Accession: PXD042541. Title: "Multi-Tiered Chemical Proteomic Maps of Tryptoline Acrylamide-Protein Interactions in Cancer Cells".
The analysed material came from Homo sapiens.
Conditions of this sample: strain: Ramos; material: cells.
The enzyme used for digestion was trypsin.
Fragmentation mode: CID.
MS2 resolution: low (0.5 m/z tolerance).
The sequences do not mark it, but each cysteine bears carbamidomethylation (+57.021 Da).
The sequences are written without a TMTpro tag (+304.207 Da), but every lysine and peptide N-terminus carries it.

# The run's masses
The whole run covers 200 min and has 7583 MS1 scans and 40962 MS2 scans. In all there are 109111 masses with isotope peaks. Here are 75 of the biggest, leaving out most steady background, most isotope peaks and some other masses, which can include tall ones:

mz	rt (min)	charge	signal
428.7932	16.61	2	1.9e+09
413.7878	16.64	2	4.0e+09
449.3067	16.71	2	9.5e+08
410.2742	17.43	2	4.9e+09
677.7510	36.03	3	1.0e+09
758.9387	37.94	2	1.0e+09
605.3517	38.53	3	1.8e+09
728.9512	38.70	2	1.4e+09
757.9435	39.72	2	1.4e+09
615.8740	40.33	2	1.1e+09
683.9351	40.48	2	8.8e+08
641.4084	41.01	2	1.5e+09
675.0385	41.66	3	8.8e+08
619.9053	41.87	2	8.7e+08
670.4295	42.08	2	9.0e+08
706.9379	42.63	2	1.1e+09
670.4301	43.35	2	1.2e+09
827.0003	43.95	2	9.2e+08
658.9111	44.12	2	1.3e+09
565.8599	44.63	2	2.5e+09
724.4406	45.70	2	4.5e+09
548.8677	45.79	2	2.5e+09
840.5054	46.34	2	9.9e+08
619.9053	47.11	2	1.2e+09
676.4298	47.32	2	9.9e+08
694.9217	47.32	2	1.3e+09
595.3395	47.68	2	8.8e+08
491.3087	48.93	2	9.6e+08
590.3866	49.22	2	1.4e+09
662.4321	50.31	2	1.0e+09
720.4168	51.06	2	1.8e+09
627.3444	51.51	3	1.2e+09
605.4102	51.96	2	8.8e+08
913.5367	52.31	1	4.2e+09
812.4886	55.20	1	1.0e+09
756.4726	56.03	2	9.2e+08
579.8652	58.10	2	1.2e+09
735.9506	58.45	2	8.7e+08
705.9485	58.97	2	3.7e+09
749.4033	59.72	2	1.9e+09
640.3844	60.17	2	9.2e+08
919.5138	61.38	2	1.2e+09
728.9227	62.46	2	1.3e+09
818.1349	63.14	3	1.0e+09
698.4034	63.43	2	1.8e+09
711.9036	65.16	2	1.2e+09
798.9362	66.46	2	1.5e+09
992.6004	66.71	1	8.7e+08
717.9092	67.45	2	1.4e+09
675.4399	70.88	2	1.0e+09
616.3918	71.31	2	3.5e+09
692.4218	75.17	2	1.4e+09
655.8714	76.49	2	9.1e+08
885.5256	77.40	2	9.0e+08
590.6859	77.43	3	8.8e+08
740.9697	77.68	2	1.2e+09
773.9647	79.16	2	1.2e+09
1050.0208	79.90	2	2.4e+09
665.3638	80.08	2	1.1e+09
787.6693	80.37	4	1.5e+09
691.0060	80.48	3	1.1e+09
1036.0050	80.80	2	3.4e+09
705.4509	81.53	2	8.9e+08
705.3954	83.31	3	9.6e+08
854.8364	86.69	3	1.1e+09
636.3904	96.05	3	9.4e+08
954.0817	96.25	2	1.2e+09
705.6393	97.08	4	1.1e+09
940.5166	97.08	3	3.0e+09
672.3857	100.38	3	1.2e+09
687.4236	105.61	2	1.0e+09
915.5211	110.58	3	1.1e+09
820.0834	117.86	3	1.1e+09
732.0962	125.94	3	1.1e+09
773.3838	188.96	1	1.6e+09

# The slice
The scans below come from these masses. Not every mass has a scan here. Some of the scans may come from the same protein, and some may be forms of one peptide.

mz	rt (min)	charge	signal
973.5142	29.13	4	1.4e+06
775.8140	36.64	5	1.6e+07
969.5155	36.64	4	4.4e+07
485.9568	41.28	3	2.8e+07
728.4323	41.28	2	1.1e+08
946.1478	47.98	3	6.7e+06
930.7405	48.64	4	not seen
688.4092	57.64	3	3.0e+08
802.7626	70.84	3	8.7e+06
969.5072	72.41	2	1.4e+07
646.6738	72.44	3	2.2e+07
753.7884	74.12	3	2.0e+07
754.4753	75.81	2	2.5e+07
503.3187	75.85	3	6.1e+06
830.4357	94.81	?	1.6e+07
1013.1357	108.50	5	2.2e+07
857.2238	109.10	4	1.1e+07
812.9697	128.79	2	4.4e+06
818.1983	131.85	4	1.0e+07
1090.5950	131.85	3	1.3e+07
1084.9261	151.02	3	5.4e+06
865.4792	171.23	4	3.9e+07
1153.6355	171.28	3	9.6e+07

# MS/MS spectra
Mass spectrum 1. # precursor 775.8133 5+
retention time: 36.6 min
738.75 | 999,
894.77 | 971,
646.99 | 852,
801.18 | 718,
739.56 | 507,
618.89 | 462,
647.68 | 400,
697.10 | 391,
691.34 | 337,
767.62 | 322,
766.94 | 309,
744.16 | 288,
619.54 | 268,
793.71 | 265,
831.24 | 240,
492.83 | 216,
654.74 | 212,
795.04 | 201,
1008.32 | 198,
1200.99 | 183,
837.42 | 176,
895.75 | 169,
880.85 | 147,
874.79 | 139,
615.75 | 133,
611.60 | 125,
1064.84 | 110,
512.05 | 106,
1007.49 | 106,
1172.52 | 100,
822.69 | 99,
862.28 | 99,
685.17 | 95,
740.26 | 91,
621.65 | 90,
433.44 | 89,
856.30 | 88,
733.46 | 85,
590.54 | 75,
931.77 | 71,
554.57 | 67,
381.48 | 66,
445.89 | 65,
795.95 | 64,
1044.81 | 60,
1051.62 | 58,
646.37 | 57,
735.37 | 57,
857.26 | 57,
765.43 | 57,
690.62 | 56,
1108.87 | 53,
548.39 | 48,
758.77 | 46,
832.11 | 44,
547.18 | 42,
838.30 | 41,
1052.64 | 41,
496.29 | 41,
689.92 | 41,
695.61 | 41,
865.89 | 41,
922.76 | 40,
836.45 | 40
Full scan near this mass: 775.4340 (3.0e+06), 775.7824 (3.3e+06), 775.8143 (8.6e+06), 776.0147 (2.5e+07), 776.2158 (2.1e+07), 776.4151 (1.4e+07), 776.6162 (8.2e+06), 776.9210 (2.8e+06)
Identified fragments:
- 381.48: y4(2+)
- 433.44: b2(2+) or b1
- 445.89: y5(2+)
- 611.60: b5(2+)
- 618.89: y9(2+)
- 621.65: y16(3+)
- 646.37: y3-H2O
- 646.99: b6(2+)
- 689.92: y11(2+)
- 695.61: b7(2+)
- 697.10: y18(3+)
- 738.75: y12(2+)
- 744.16: b8(2+)
- 766.94: y13(2+)
- 793.71: b9(2+)
- 831.24: y14(2+)
- 837.42: b10(2+) or a2
- 874.79: y15(2+)
- 894.77: b11(2+)
- 931.77: y16(2+)
- 1007.49: b13(2+)
- 1044.81: y18(2+)
- 1064.84: b14(2+)
- 1172.52: b16(2+)
- 1200.99: b17(2+)
Candidate peptides:
* QKPQMAPPVSDPENSQGPAAGSSDEPGKR (prob. 99%)
From: Cell division cycle-associated protein 2 (CDCA2, Q69YH5)

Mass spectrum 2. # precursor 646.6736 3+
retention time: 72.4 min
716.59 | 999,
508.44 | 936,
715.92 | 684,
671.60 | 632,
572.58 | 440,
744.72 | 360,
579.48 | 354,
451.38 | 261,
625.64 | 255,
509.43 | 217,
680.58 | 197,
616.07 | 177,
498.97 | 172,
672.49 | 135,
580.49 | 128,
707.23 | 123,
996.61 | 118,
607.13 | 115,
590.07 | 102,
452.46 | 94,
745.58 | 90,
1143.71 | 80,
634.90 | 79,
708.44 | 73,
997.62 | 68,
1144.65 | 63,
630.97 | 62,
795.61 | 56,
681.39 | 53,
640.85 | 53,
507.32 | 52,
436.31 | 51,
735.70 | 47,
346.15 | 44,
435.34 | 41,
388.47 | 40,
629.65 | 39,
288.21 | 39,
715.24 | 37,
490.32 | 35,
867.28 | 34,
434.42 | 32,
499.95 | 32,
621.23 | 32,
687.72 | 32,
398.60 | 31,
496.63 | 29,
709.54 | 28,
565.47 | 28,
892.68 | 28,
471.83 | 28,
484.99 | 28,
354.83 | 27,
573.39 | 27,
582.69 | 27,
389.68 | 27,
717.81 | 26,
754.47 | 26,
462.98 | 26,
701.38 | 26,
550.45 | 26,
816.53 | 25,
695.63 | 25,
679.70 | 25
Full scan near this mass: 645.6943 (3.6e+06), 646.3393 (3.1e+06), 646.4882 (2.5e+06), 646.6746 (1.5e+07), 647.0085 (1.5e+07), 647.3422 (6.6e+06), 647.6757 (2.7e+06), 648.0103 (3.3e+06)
Identified fragments:
- 354.83: y4(2+)
- 436.31: b1
- 451.38: y1
- 452.46: y1 iso1
- 471.83: y6(2+)
- 498.97: b6(2+)
- 508.44: y2
- 572.58: b7(2+)
- 579.48: y3
- 580.49: y3 iso1
- 607.13: b8-H2O(2+)
- 616.07: b8(2+)
- 671.60: b9-H2O(2+)
- 680.58: b9(2+)
- 701.38: y10(2+)
- 715.92: b10(2+)
- 744.72: b11(2+)
- 754.47: b4
- 795.61: y5
- 996.61: b6
- 997.62: b6 iso1
- 1143.71: b7
- 1144.65: b7 iso1
Candidate peptides:
* MTGCLEFSEAGK (prob. 99%)
From: Cell division cycle-associated protein 2 (CDCA2, Q69YH5)

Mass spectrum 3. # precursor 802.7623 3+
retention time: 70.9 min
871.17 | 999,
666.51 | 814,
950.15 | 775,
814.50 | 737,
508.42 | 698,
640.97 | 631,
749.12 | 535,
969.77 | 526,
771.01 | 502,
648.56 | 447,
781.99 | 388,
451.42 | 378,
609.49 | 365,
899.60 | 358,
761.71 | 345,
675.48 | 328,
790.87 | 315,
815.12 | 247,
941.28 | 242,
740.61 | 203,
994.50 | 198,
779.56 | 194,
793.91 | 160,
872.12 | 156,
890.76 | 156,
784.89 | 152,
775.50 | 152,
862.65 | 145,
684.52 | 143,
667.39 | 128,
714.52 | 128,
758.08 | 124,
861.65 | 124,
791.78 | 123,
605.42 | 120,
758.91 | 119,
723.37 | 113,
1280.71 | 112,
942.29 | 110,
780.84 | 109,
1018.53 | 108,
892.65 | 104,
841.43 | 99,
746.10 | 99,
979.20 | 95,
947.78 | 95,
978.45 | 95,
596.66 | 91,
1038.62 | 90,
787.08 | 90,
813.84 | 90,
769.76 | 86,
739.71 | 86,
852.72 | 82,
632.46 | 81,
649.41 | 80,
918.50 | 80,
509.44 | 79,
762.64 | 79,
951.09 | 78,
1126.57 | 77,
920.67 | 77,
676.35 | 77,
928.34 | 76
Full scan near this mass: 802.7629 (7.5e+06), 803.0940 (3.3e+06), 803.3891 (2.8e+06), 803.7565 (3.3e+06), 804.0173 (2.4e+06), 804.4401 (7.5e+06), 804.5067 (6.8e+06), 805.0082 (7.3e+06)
Identified fragments:
- 451.42: y1
- 508.42: y2
- 509.44: y2 iso1
- 605.42: b9(2+)
- 609.49: y3
- 640.97: b10(2+)
- 666.51: y4
- 667.39: y4 iso1
- 675.48: b11-H2O(2+)
- 684.52: b11(2+)
- 749.12: b12-H2O(2+)
- 758.08: b12(2+)
- 779.56: y5
- 814.50: b13(2+)
- 871.17: b14(2+)
- 890.76: b15-H2O(2+)
- 892.65: y6
- 899.60: b15(2+)
- 941.28: b16-H2O(2+)
- 950.15: b16(2+)
- 969.77: b17-H2O(2+)
- 1038.62: b7
- 1280.71: b10
Candidate peptides:
* ESAM[+15.9949]NNAGNASFILGTGK (prob. 99%)
From: Cell division cycle-associated protein 2 (CDCA2, Q69YH5)

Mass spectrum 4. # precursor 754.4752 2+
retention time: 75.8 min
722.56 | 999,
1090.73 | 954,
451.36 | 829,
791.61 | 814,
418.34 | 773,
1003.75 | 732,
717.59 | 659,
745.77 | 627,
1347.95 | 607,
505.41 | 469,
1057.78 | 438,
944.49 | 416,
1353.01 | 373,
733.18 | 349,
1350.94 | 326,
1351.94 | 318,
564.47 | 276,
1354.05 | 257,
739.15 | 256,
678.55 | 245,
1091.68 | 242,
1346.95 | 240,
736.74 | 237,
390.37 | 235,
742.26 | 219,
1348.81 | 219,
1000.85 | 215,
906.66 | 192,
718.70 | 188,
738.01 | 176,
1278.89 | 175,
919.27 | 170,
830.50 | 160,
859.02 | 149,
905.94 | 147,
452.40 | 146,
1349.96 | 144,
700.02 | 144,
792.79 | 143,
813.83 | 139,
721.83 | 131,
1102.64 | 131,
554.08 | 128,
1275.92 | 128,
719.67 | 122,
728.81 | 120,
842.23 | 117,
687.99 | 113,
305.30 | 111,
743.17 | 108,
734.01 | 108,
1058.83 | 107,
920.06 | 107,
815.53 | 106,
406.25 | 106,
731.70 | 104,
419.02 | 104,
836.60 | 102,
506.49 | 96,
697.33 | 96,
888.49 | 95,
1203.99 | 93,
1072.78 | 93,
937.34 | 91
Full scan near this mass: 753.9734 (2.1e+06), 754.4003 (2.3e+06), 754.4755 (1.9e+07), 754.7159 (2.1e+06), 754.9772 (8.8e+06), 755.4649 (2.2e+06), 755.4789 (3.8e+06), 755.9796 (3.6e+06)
Identified fragments:
- 390.37: a1
- 418.34: b1
- 451.36: y1
- 452.40: y1 iso1
- 505.41: b2
- 506.49: b2 iso1
- 564.47: y2
- 678.55: y3
- 717.59: b4
- 718.70: b4 iso1
- 745.77: p-H2O(2+)
- 791.61: y4
- 792.79: y4 iso1
- 830.50: b5
- 906.66: y5
- 944.49: b6
- 1003.75: y6
- 1057.78: b7
- 1058.83: b7 iso1
- 1090.73: y7
- 1091.68: y7 iso1
Candidate peptides:
* ISPDLNIK (prob. 99%)
From: Cell division cycle-associated protein 2 (CDCA2, Q69YH5)

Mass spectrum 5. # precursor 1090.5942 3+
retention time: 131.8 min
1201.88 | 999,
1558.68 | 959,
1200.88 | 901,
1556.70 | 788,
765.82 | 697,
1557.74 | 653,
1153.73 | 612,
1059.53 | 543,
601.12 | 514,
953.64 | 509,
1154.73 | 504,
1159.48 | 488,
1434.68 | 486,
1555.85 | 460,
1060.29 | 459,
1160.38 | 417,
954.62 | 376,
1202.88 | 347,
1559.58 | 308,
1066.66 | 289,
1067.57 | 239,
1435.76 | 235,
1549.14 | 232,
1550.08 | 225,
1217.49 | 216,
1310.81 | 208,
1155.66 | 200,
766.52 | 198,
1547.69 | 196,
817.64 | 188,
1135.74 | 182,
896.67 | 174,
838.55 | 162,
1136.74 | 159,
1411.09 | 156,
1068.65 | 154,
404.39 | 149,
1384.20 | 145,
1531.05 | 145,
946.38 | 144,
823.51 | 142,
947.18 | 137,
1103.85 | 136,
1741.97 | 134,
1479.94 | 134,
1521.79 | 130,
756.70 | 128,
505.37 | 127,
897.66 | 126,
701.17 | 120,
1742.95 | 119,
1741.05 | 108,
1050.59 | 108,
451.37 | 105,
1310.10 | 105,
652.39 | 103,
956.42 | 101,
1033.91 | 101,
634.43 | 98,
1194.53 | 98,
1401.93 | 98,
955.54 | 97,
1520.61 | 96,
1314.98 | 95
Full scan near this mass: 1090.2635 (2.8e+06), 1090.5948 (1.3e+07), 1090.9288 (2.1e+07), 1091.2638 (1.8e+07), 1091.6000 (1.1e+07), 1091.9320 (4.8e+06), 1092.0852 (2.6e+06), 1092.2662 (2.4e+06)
Identified fragments:
- 404.39: b1
- 451.37: y1
- 505.37: b2
- 601.12: y8(2+)
- 634.43: b3-H2O
- 652.39: b3
- 765.82: y11(2+)
- 817.64: y4
- 838.55: b5
- 896.67: y13(2+)
- 946.38: y14(2+)
- 953.64: b6
- 954.62: b6 iso1
- 956.42: y23(3+)
- 1059.53: y16(2+)
- 1066.66: b7
- 1067.57: b7 iso1
- 1103.85: y7
- 1135.74: b8-H2O
- 1136.74: b8-H2O iso1
- 1153.73: b8
- 1154.73: b8 iso1
- 1159.48: y18(2+)
- 1200.88: y8
- 1310.10: y21(2+)
- 1741.05: b13
- 1741.97: b13 iso1
Candidate peptides:
* VTFGEDLSPEVFDESLPANTPLRK (prob. 99%)
From: Cell division cycle-associated protein 2 (CDCA2, Q69YH5)

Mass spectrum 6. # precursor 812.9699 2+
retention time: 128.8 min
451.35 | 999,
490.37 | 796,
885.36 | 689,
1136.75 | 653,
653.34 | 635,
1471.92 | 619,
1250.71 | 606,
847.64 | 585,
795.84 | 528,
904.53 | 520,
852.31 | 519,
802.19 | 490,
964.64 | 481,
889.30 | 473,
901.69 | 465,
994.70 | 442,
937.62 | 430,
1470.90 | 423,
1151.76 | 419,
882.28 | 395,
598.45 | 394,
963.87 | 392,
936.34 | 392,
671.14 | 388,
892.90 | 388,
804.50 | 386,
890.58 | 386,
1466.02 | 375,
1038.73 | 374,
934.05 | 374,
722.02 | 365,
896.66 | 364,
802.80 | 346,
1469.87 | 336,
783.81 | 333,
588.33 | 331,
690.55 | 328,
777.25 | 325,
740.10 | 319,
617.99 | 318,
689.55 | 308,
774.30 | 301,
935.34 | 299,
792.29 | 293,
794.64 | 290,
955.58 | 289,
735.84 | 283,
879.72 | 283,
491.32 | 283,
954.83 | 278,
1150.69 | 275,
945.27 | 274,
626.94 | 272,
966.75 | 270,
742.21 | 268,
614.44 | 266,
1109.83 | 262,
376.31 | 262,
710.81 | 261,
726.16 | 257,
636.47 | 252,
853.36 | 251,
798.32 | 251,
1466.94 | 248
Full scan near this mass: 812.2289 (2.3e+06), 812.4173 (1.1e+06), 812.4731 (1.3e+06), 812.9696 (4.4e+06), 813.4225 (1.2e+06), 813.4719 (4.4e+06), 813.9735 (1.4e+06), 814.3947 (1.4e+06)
Identified fragments:
- 376.31: b1
- 490.37: y4
- 491.32: y4 iso1
- 588.33: b3
- 689.55: b4
- 936.34: y8
- 1150.69: y10
Candidate peptides:
* AVLTFALDSVER (prob. 65%)
From: Exosome complex component RRP46 (EXOSC5, Q9NQT4), if the peptide is right

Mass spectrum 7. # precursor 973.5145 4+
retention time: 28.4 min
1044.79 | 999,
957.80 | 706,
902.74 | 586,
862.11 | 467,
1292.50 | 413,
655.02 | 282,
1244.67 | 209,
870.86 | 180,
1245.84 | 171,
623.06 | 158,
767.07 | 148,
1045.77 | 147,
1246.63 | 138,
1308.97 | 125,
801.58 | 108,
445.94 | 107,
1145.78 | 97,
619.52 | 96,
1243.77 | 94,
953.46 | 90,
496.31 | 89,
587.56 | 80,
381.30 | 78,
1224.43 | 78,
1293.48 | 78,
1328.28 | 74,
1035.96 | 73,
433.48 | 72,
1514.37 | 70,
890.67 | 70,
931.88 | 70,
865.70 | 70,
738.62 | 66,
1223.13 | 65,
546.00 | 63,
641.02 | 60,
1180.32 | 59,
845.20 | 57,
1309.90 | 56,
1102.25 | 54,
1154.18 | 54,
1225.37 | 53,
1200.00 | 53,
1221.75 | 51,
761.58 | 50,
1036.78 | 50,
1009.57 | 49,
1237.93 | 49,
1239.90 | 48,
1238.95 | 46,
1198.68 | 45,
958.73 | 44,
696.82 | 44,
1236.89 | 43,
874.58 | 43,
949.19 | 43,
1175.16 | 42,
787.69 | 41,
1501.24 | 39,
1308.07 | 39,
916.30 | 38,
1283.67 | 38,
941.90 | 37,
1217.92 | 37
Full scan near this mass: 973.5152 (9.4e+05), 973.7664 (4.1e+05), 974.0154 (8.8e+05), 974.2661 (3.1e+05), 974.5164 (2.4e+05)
Relative to scan 1, this peptide measures about 16.00 Da heavier. Shared peaks include scan 1's y4(2+), y5(2+), y13(2+), y15(2+) and y18(2+). Moved by the same mass, divided by the ion's charge: scan 1's b5(2+) to 619.52, b6(2+) to 655.02, b9(2+) to 801.58, b11(2+) to 902.74, b16(2+) to 1180.32.
Identified fragments:
- 381.30: y4(2+)
- 445.94: y5(2+)
- 546.00: b4(2+)
- 619.52: b5(2+)
- 655.02: b6(2+)
- 761.58: y4
- 767.07: y13(2+)
- 801.58: b9(2+)
- 845.20: b10(2+)
- 862.11: y23(3+)
- 874.58: y15(2+)
- 890.67: y5
- 902.74: b11(2+)
- 1044.79: y18(2+)
- 1102.25: y19(2+)
- 1145.78: y20(2+)
- 1180.32: b16(2+)
- 1243.77: y22(2+)
- 1292.50: y23(2+) or b19(2+)
- 1308.97: b6
- 1309.90: b6 iso1
- 1501.24: b24(2+)
Candidate peptides:
* QKPQM[+15.9949]APPVSDPENSQGPAAGSSDEPGKR (prob. 99%)
From: Cell division cycle-associated protein 2 (CDCA2, Q69YH5)

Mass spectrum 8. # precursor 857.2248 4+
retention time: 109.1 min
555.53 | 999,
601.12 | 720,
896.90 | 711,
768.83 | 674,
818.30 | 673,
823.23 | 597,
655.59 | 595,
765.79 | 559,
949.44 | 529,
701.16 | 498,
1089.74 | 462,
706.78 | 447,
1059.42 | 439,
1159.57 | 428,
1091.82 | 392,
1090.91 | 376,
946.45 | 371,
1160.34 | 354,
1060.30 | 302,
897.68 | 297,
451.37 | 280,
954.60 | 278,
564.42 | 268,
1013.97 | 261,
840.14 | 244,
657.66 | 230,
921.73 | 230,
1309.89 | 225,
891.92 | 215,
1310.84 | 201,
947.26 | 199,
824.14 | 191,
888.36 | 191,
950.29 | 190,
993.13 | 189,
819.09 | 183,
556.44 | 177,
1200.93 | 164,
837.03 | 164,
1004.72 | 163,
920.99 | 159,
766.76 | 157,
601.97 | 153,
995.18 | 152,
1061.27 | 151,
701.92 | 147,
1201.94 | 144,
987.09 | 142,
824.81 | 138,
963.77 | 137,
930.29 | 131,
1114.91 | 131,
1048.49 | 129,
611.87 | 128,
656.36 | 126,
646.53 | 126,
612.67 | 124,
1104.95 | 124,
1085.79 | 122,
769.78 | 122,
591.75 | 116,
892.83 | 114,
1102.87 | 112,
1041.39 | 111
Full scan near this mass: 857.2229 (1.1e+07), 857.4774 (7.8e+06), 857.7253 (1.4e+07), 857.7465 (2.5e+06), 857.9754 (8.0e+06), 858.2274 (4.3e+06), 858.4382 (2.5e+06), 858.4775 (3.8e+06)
Against scan 5, this peptide measures about 156.11 Da heavier. Shared peaks include scan 5's y1, y8, y8(2+), y13(2+), y14(2+), y16(2+) and y18(2+).
Identified fragments:
- 451.37: y1
- 555.53: b7(2+)
- 601.12: y8(2+)
- 611.87: b8(2+)
- 655.59: b9(2+)
- 657.66: y9(2+)
- 701.16: y10(2+)
- 706.78: y16(3+)
- 768.83: b11(2+)
- 818.30: b12(2+)
- 823.23: y12(2+)
- 891.92: b13(2+)
- 896.90: y13(2+)
- 946.45: y14(2+)
- 949.44: b14(2+)
- 1004.72: b15-H2O(2+)
- 1013.97: b15(2+)
- 1059.42: y16(2+)
- 1102.87: y17(2+)
- 1159.57: y18(2+)
- 1200.93: y8
- 1201.94: y8 iso1
- 1309.89: y21(2+) or b9
Candidate peptides:
* RVTFGEDLSPEVFDESLPANTPLRK (prob. 90%)
From: Cell division cycle-associated protein 2 (CDCA2, Q69YH5)

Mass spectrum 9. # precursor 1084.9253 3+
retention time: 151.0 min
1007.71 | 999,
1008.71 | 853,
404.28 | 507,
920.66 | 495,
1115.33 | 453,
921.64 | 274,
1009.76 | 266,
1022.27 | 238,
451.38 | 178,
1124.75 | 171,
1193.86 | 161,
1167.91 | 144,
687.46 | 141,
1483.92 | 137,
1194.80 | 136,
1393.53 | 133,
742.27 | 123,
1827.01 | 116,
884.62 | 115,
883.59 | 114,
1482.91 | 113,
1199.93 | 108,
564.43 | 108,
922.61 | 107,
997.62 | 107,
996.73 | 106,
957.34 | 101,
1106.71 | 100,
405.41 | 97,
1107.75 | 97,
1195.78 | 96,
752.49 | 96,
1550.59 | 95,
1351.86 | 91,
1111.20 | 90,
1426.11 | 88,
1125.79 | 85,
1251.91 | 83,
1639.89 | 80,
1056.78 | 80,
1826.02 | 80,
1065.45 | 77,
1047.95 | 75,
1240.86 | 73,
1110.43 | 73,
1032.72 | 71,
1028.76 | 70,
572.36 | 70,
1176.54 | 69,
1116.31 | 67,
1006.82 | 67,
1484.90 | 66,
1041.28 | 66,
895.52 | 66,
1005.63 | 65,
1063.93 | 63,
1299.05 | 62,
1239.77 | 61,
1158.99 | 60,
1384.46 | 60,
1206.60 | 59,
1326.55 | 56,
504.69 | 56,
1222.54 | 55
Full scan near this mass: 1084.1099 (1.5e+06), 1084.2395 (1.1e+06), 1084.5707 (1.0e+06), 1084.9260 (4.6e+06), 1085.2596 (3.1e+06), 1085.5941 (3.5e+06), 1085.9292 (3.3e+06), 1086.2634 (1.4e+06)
Identified fragments:
- 404.28: b1
- 405.41: b1 iso1
- 451.38: y1
- 564.43: y2
- 572.36: b3
- 687.46: b4
- 752.49: y4
- 883.59: b6
- 920.66: y6
- 921.64: y6 iso1
- 957.34: b16(2+)
- 996.73: b7
- 1007.71: y7
- 1106.71: y8
- 1124.75: b8
- 1125.79: b8 iso1
- 1193.86: y9
- 1194.80: y9 iso1
- 1206.60: b21-H2O(2+)
- 1239.77: b9
- 1482.91: b12
- 1826.02: b15
Candidate peptides:
* VPADPVLQDSGVDLDSFSVSPASTLK (prob. 99%)
From: Centrosomal protein of 68 kDa (CEP68, Q76N32)

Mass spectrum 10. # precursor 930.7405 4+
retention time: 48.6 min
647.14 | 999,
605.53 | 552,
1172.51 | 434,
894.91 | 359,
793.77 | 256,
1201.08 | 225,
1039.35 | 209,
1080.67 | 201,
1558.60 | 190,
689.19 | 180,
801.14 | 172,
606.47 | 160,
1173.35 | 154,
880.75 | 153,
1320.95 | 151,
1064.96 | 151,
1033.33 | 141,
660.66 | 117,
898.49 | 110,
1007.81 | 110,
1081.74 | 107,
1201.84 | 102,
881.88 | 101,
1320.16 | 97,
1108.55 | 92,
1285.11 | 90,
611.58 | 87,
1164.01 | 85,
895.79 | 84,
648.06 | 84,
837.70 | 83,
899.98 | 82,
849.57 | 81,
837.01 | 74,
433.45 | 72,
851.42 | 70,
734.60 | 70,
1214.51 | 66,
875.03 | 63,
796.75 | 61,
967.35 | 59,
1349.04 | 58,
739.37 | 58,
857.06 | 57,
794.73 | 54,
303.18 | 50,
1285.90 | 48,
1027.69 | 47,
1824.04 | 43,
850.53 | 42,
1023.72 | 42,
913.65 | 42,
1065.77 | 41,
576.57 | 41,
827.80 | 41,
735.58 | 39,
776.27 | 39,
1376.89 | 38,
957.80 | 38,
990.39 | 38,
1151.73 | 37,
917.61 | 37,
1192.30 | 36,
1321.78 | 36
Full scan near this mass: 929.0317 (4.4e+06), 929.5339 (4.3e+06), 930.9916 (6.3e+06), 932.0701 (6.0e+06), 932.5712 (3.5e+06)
Compared with scan 1, the neutral mass is about 155.10 Da lighter. The peaks in common include that scan's b5(2+), b6(2+), b9(2+), b11(2+), b13(2+), b14(2+), b16(2+) and b17(2+). Shifted by that mass, divided by the ion's charge: that scan's y13(2+) to 689.19 (y12(2+) here), y15(2+) to 796.75 (y14(2+) here), y18(2+) to 967.35 (y17(2+) here).
Identified fragments:
- 576.57: y9(2+)
- 605.53: y3
- 606.47: y3 iso1
- 611.58: b5(2+)
- 647.14: b6(2+)
- 660.66: y11(2+)
- 689.19: y12(2+)
- 734.60: y4
- 735.58: y4 iso1
- 793.77: b9(2+)
- 796.75: y14(2+)
- 837.01: b10(2+)
- 837.70: a2
- 849.57: y5
- 850.53: y5 iso1
- 894.91: b11(2+)
- 967.35: y17(2+)
- 1007.81: b13(2+)
- 1023.72: y7
- 1064.96: b14(2+)
- 1080.67: y8
- 1081.74: y8 iso1
- 1108.55: b15(2+) or y20-H2O(2+)
- 1151.73: y9
- 1172.51: b16(2+)
- 1192.30: b17-H2O(2+)
- 1201.08: b17(2+)
- 1285.11: b19(2+)
- 1320.95: b20(2+)
- 1376.89: y12
- 1558.60: b25(2+)
Candidate peptides:
* QKPQMAPPVSDPEN[+0.9840]SQGPAAGSSDEPGK (prob. 50%)
* Q[+0.9840]KPQMAPPVSDPENSQGPAAGSSDEPGK (prob. 20%)
* QKPQ[+0.9840]MAPPVSDPENSQGPAAGSSDEPGK (prob. 10%)
From: Cell division cycle-associated protein 2 (CDCA2, Q69YH5)

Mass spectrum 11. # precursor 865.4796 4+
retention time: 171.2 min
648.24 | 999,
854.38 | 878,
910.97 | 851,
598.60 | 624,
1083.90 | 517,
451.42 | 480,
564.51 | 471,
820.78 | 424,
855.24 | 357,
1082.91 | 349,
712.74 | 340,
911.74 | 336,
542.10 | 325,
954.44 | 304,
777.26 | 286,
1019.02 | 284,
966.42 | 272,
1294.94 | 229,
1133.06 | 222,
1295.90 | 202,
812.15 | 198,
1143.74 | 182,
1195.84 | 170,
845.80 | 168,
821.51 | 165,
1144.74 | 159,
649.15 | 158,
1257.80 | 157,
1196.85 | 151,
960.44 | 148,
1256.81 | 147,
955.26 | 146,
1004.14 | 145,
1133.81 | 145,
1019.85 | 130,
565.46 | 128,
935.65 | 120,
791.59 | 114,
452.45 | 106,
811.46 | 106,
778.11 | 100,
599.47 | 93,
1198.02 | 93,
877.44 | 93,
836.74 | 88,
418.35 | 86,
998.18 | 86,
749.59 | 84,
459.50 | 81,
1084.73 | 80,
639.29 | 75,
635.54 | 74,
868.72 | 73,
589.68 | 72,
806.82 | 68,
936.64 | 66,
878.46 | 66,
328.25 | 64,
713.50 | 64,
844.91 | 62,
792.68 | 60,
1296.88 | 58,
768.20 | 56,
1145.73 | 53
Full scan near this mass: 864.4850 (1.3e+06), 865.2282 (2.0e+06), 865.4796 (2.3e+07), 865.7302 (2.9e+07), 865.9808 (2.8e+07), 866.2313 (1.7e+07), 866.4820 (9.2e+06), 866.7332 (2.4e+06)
Identified fragments:
- 418.35: b1
- 451.42: y1
- 452.45: y1 iso1
- 542.10: b8(2+)
- 564.51: y2
- 565.46: y2 iso1
- 598.60: b9(2+)
- 635.54: y3
- 648.24: b10(2+)
- 712.74: b11(2+)
- 749.59: y4
- 791.59: b5
- 792.68: b5 iso1
- 820.78: b13(2+)
- 836.74: y5
- 854.38: y13(2+)
- 877.44: b14(2+)
- 910.97: y14(2+)
- 935.65: b7
- 936.64: b7 iso1
- 954.44: y15(2+)
- 1019.02: y16(2+)
- 1082.91: b8 or y17(2+)
- 1133.06: y18(2+)
- 1195.84: b9
- 1196.85: b9 iso1
- 1294.94: b10
- 1295.90: b10 iso1
Candidate peptides:
* LGSTQSGFLVEESLPLSELTETSNALK (prob. 99%)
From: Cell division cycle-associated protein 2 (CDCA2, Q69YH5)

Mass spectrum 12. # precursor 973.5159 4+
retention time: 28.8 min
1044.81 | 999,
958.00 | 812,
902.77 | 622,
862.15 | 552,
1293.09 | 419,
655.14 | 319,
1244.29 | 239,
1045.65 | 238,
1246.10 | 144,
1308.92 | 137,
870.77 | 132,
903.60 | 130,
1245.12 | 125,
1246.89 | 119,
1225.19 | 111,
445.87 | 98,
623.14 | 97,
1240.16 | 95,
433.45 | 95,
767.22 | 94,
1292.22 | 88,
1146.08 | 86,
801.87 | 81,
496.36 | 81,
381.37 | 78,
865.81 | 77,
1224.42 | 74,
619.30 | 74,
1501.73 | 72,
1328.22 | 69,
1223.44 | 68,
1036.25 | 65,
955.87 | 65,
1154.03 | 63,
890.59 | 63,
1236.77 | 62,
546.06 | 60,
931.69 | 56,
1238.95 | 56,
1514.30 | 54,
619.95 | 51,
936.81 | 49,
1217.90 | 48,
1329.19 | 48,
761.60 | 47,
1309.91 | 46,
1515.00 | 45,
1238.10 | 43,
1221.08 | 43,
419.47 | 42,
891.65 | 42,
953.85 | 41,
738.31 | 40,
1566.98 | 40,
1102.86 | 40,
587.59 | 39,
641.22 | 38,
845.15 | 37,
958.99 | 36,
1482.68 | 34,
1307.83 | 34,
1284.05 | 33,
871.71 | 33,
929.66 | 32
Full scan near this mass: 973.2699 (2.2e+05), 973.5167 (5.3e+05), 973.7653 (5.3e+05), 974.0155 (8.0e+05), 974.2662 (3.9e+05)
Same precursor as scan 7 and at about the same time. Recurring here: that scan's b11(2+), y4, y4(2+), y5, y5(2+), y13(2+), y18(2+) and y23(3+).
Identified fragments:
- 381.37: y4(2+)
- 433.45: b2(2+) or b1
- 445.87: y5(2+)
- 546.06: b4(2+)
- 655.14: b6(2+)
- 761.60: y4
- 767.22: y13(2+)
- 801.87: b9(2+)
- 845.15: b10(2+)
- 862.15: y23(3+)
- 890.59: y5
- 891.65: y5 iso1
- 902.77: b11(2+)
- 931.69: y16(2+)
- 1044.81: y18(2+)
- 1236.77: y9
- 1292.22: y23(2+)
- 1293.09: b19(2+)
- 1307.83: y10
- 1308.92: b6
- 1309.91: b6 iso1
Candidate peptides:
* QKPQM[+15.9949]APPVSDPENSQGPAAGSSDEPGKR (prob. 99%)
From: Cell division cycle-associated protein 2 (CDCA2, Q69YH5)

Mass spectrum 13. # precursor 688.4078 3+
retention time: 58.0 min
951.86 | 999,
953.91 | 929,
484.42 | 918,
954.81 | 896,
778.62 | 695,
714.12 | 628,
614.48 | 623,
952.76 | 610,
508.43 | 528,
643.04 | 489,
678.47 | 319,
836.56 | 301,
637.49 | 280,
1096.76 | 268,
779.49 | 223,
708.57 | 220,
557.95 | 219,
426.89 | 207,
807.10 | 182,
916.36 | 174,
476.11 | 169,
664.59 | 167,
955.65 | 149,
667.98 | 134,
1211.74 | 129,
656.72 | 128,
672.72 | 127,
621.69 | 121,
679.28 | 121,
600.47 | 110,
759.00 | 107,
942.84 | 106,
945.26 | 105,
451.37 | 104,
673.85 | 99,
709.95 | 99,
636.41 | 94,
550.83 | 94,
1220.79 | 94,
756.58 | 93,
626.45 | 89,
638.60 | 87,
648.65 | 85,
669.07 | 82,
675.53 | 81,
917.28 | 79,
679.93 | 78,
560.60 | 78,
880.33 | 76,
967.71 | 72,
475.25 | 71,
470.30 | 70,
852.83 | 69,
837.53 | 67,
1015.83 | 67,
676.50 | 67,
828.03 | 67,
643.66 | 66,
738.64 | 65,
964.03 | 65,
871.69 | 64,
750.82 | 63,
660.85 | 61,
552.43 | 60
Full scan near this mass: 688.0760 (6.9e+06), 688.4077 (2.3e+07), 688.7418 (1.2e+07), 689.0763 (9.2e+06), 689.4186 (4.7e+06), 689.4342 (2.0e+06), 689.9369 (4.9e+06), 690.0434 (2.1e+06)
Identified fragments:
- 426.89: b2(2+)
- 451.37: y1
- 484.42: b3(2+)
- 508.43: y2
- 557.95: b4(2+)
- 614.48: b5(2+)
- 637.49: y3
- 638.60: y3 iso1
- 643.04: b6(2+)
- 678.47: b7(2+)
- 708.57: y4
- 714.12: b8(2+)
- 778.62: b9(2+)
- 807.10: b10(2+)
- 836.56: y6
- 837.53: y6 iso1
- 967.71: b3
- 1096.76: y8 or b4-H2O
- 1211.74: y9
Candidate peptides:
* KDDFLGAAEGK (prob. 99%)
From: Cell division cycle-associated protein 2 (CDCA2, Q69YH5)

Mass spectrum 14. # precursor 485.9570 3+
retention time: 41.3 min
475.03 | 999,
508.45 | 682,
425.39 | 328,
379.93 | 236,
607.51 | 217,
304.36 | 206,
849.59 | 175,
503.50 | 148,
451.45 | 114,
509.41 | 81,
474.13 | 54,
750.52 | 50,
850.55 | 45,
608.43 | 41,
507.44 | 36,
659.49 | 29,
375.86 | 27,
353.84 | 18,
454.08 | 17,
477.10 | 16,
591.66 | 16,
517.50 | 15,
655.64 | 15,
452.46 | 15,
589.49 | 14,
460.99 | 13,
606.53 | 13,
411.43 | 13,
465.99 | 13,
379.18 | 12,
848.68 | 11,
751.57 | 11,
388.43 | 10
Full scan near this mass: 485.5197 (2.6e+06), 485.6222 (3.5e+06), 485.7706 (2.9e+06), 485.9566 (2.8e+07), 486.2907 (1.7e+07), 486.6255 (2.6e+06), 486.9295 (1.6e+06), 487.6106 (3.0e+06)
Identified fragments:
- 304.36: y3(2+)
- 375.86: b4(2+)
- 425.39: b5(2+)
- 451.45: y1
- 452.46: y1 iso1
- 475.03: b6(2+)
- 503.50: b7(2+)
- 508.45: y2
- 509.41: y2 iso1
- 607.51: y3
- 608.43: y3 iso1
- 750.52: b4
- 751.57: b4 iso1
- 849.59: b5
- 850.55: b5 iso1
Candidate peptides:
* VADCVVGK (prob. 90%)
* CDVAVVGK (prob. 5%)
From: Cell division cycle-associated protein 2 (CDCA2, Q69YH5)

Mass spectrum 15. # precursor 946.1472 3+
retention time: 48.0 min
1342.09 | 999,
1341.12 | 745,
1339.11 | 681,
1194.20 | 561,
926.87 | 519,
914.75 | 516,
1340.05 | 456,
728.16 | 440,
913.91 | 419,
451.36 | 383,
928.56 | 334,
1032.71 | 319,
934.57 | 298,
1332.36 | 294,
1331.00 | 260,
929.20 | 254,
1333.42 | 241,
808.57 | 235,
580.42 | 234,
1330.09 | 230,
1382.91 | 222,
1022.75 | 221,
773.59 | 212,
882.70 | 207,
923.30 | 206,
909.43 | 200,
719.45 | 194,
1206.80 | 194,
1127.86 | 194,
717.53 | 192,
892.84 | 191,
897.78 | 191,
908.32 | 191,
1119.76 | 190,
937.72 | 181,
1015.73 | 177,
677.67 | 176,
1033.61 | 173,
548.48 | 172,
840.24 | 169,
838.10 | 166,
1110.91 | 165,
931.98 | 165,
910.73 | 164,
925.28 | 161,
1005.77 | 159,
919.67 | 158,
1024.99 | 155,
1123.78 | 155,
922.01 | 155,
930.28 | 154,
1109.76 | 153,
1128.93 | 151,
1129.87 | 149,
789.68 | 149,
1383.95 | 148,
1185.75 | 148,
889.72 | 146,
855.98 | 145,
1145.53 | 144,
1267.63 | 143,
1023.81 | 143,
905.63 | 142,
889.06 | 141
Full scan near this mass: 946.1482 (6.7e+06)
Identified fragments:
- 451.36: y1
- 580.42: y2
- 717.53: y3
- 728.16: y10(2+)
- 808.57: b5
- 908.32: y14(2+)
- 909.43: b6
- 937.72: b16-H2O(2+)
- 1022.75: b7
- 1023.81: b7 iso1
- 1032.71: y6
- 1033.61: y6 iso1
- 1109.76: b8
- 1119.76: y7
- 1206.80: y8
- 1267.63: b10
- 1382.91: b11
- 1383.95: b11 iso1
Candidate peptides:
* SSISETLSGTDTFSSSNNHEK (prob. 99%)
From: Cell division cycle-associated protein 2 (CDCA2, Q69YH5)

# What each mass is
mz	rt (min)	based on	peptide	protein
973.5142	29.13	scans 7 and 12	QKPQM[+15.9949]APPVSDPENSQGPAAGSSDEPGKR	CDCA2
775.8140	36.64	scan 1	QKPQMAPPVSDPENSQGPAAGSSDEPGKR	CDCA2
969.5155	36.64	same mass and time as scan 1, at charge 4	QKPQMAPPVSDPENSQGPAAGSSDEPGKR	CDCA2
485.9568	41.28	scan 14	VADCVVGK	CDCA2
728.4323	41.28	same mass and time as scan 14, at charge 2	VADCVVGK	CDCA2
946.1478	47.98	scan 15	SSISETLSGTDTFSSSNNHEK	CDCA2
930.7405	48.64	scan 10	QKPQMAPPVSDPEN[+0.9840]SQGPAAGSSDEPGK (uncertain)	CDCA2
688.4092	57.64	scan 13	KDDFLGAAEGK	CDCA2
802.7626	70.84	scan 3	ESAM[+15.9949]NNAGNASFILGTGK	CDCA2
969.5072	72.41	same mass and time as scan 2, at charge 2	MTGCLEFSEAGK	CDCA2
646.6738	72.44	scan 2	MTGCLEFSEAGK	CDCA2
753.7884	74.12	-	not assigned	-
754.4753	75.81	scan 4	ISPDLNIK	CDCA2
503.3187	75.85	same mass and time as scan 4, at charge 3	ISPDLNIK	CDCA2
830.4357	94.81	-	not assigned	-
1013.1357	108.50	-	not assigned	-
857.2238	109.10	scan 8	RVTFGEDLSPEVFDESLPANTPLRK	CDCA2
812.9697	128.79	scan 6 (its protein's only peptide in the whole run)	AVLTFALDSVER (uncertain)	EXOSC5, if the peptide is right (rests on one peptide)
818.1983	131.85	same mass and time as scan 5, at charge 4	VTFGEDLSPEVFDESLPANTPLRK	CDCA2
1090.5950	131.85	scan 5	VTFGEDLSPEVFDESLPANTPLRK	CDCA2
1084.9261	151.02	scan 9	VPADPVLQDSGVDLDSFSVSPASTLK	CEP68
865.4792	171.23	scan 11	LGSTQSGFLVEESLPLSELTETSNALK	CDCA2
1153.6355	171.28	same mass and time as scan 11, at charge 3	LGSTQSGFLVEESLPLSELTETSNALK	CDCA2

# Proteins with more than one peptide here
- Scans 1, 2, 3, 4, 5, 7, 8, 10, 11, 12, 13, 14 and 15: 11 peptides of Cell division cycle-associated protein 2 (CDCA2, Q69YH5). These scans cover residues 14-31, 161-172, 250-284, 392-416, 474-494, 755-762, 766-776 and 946-974 of its 1023 residues.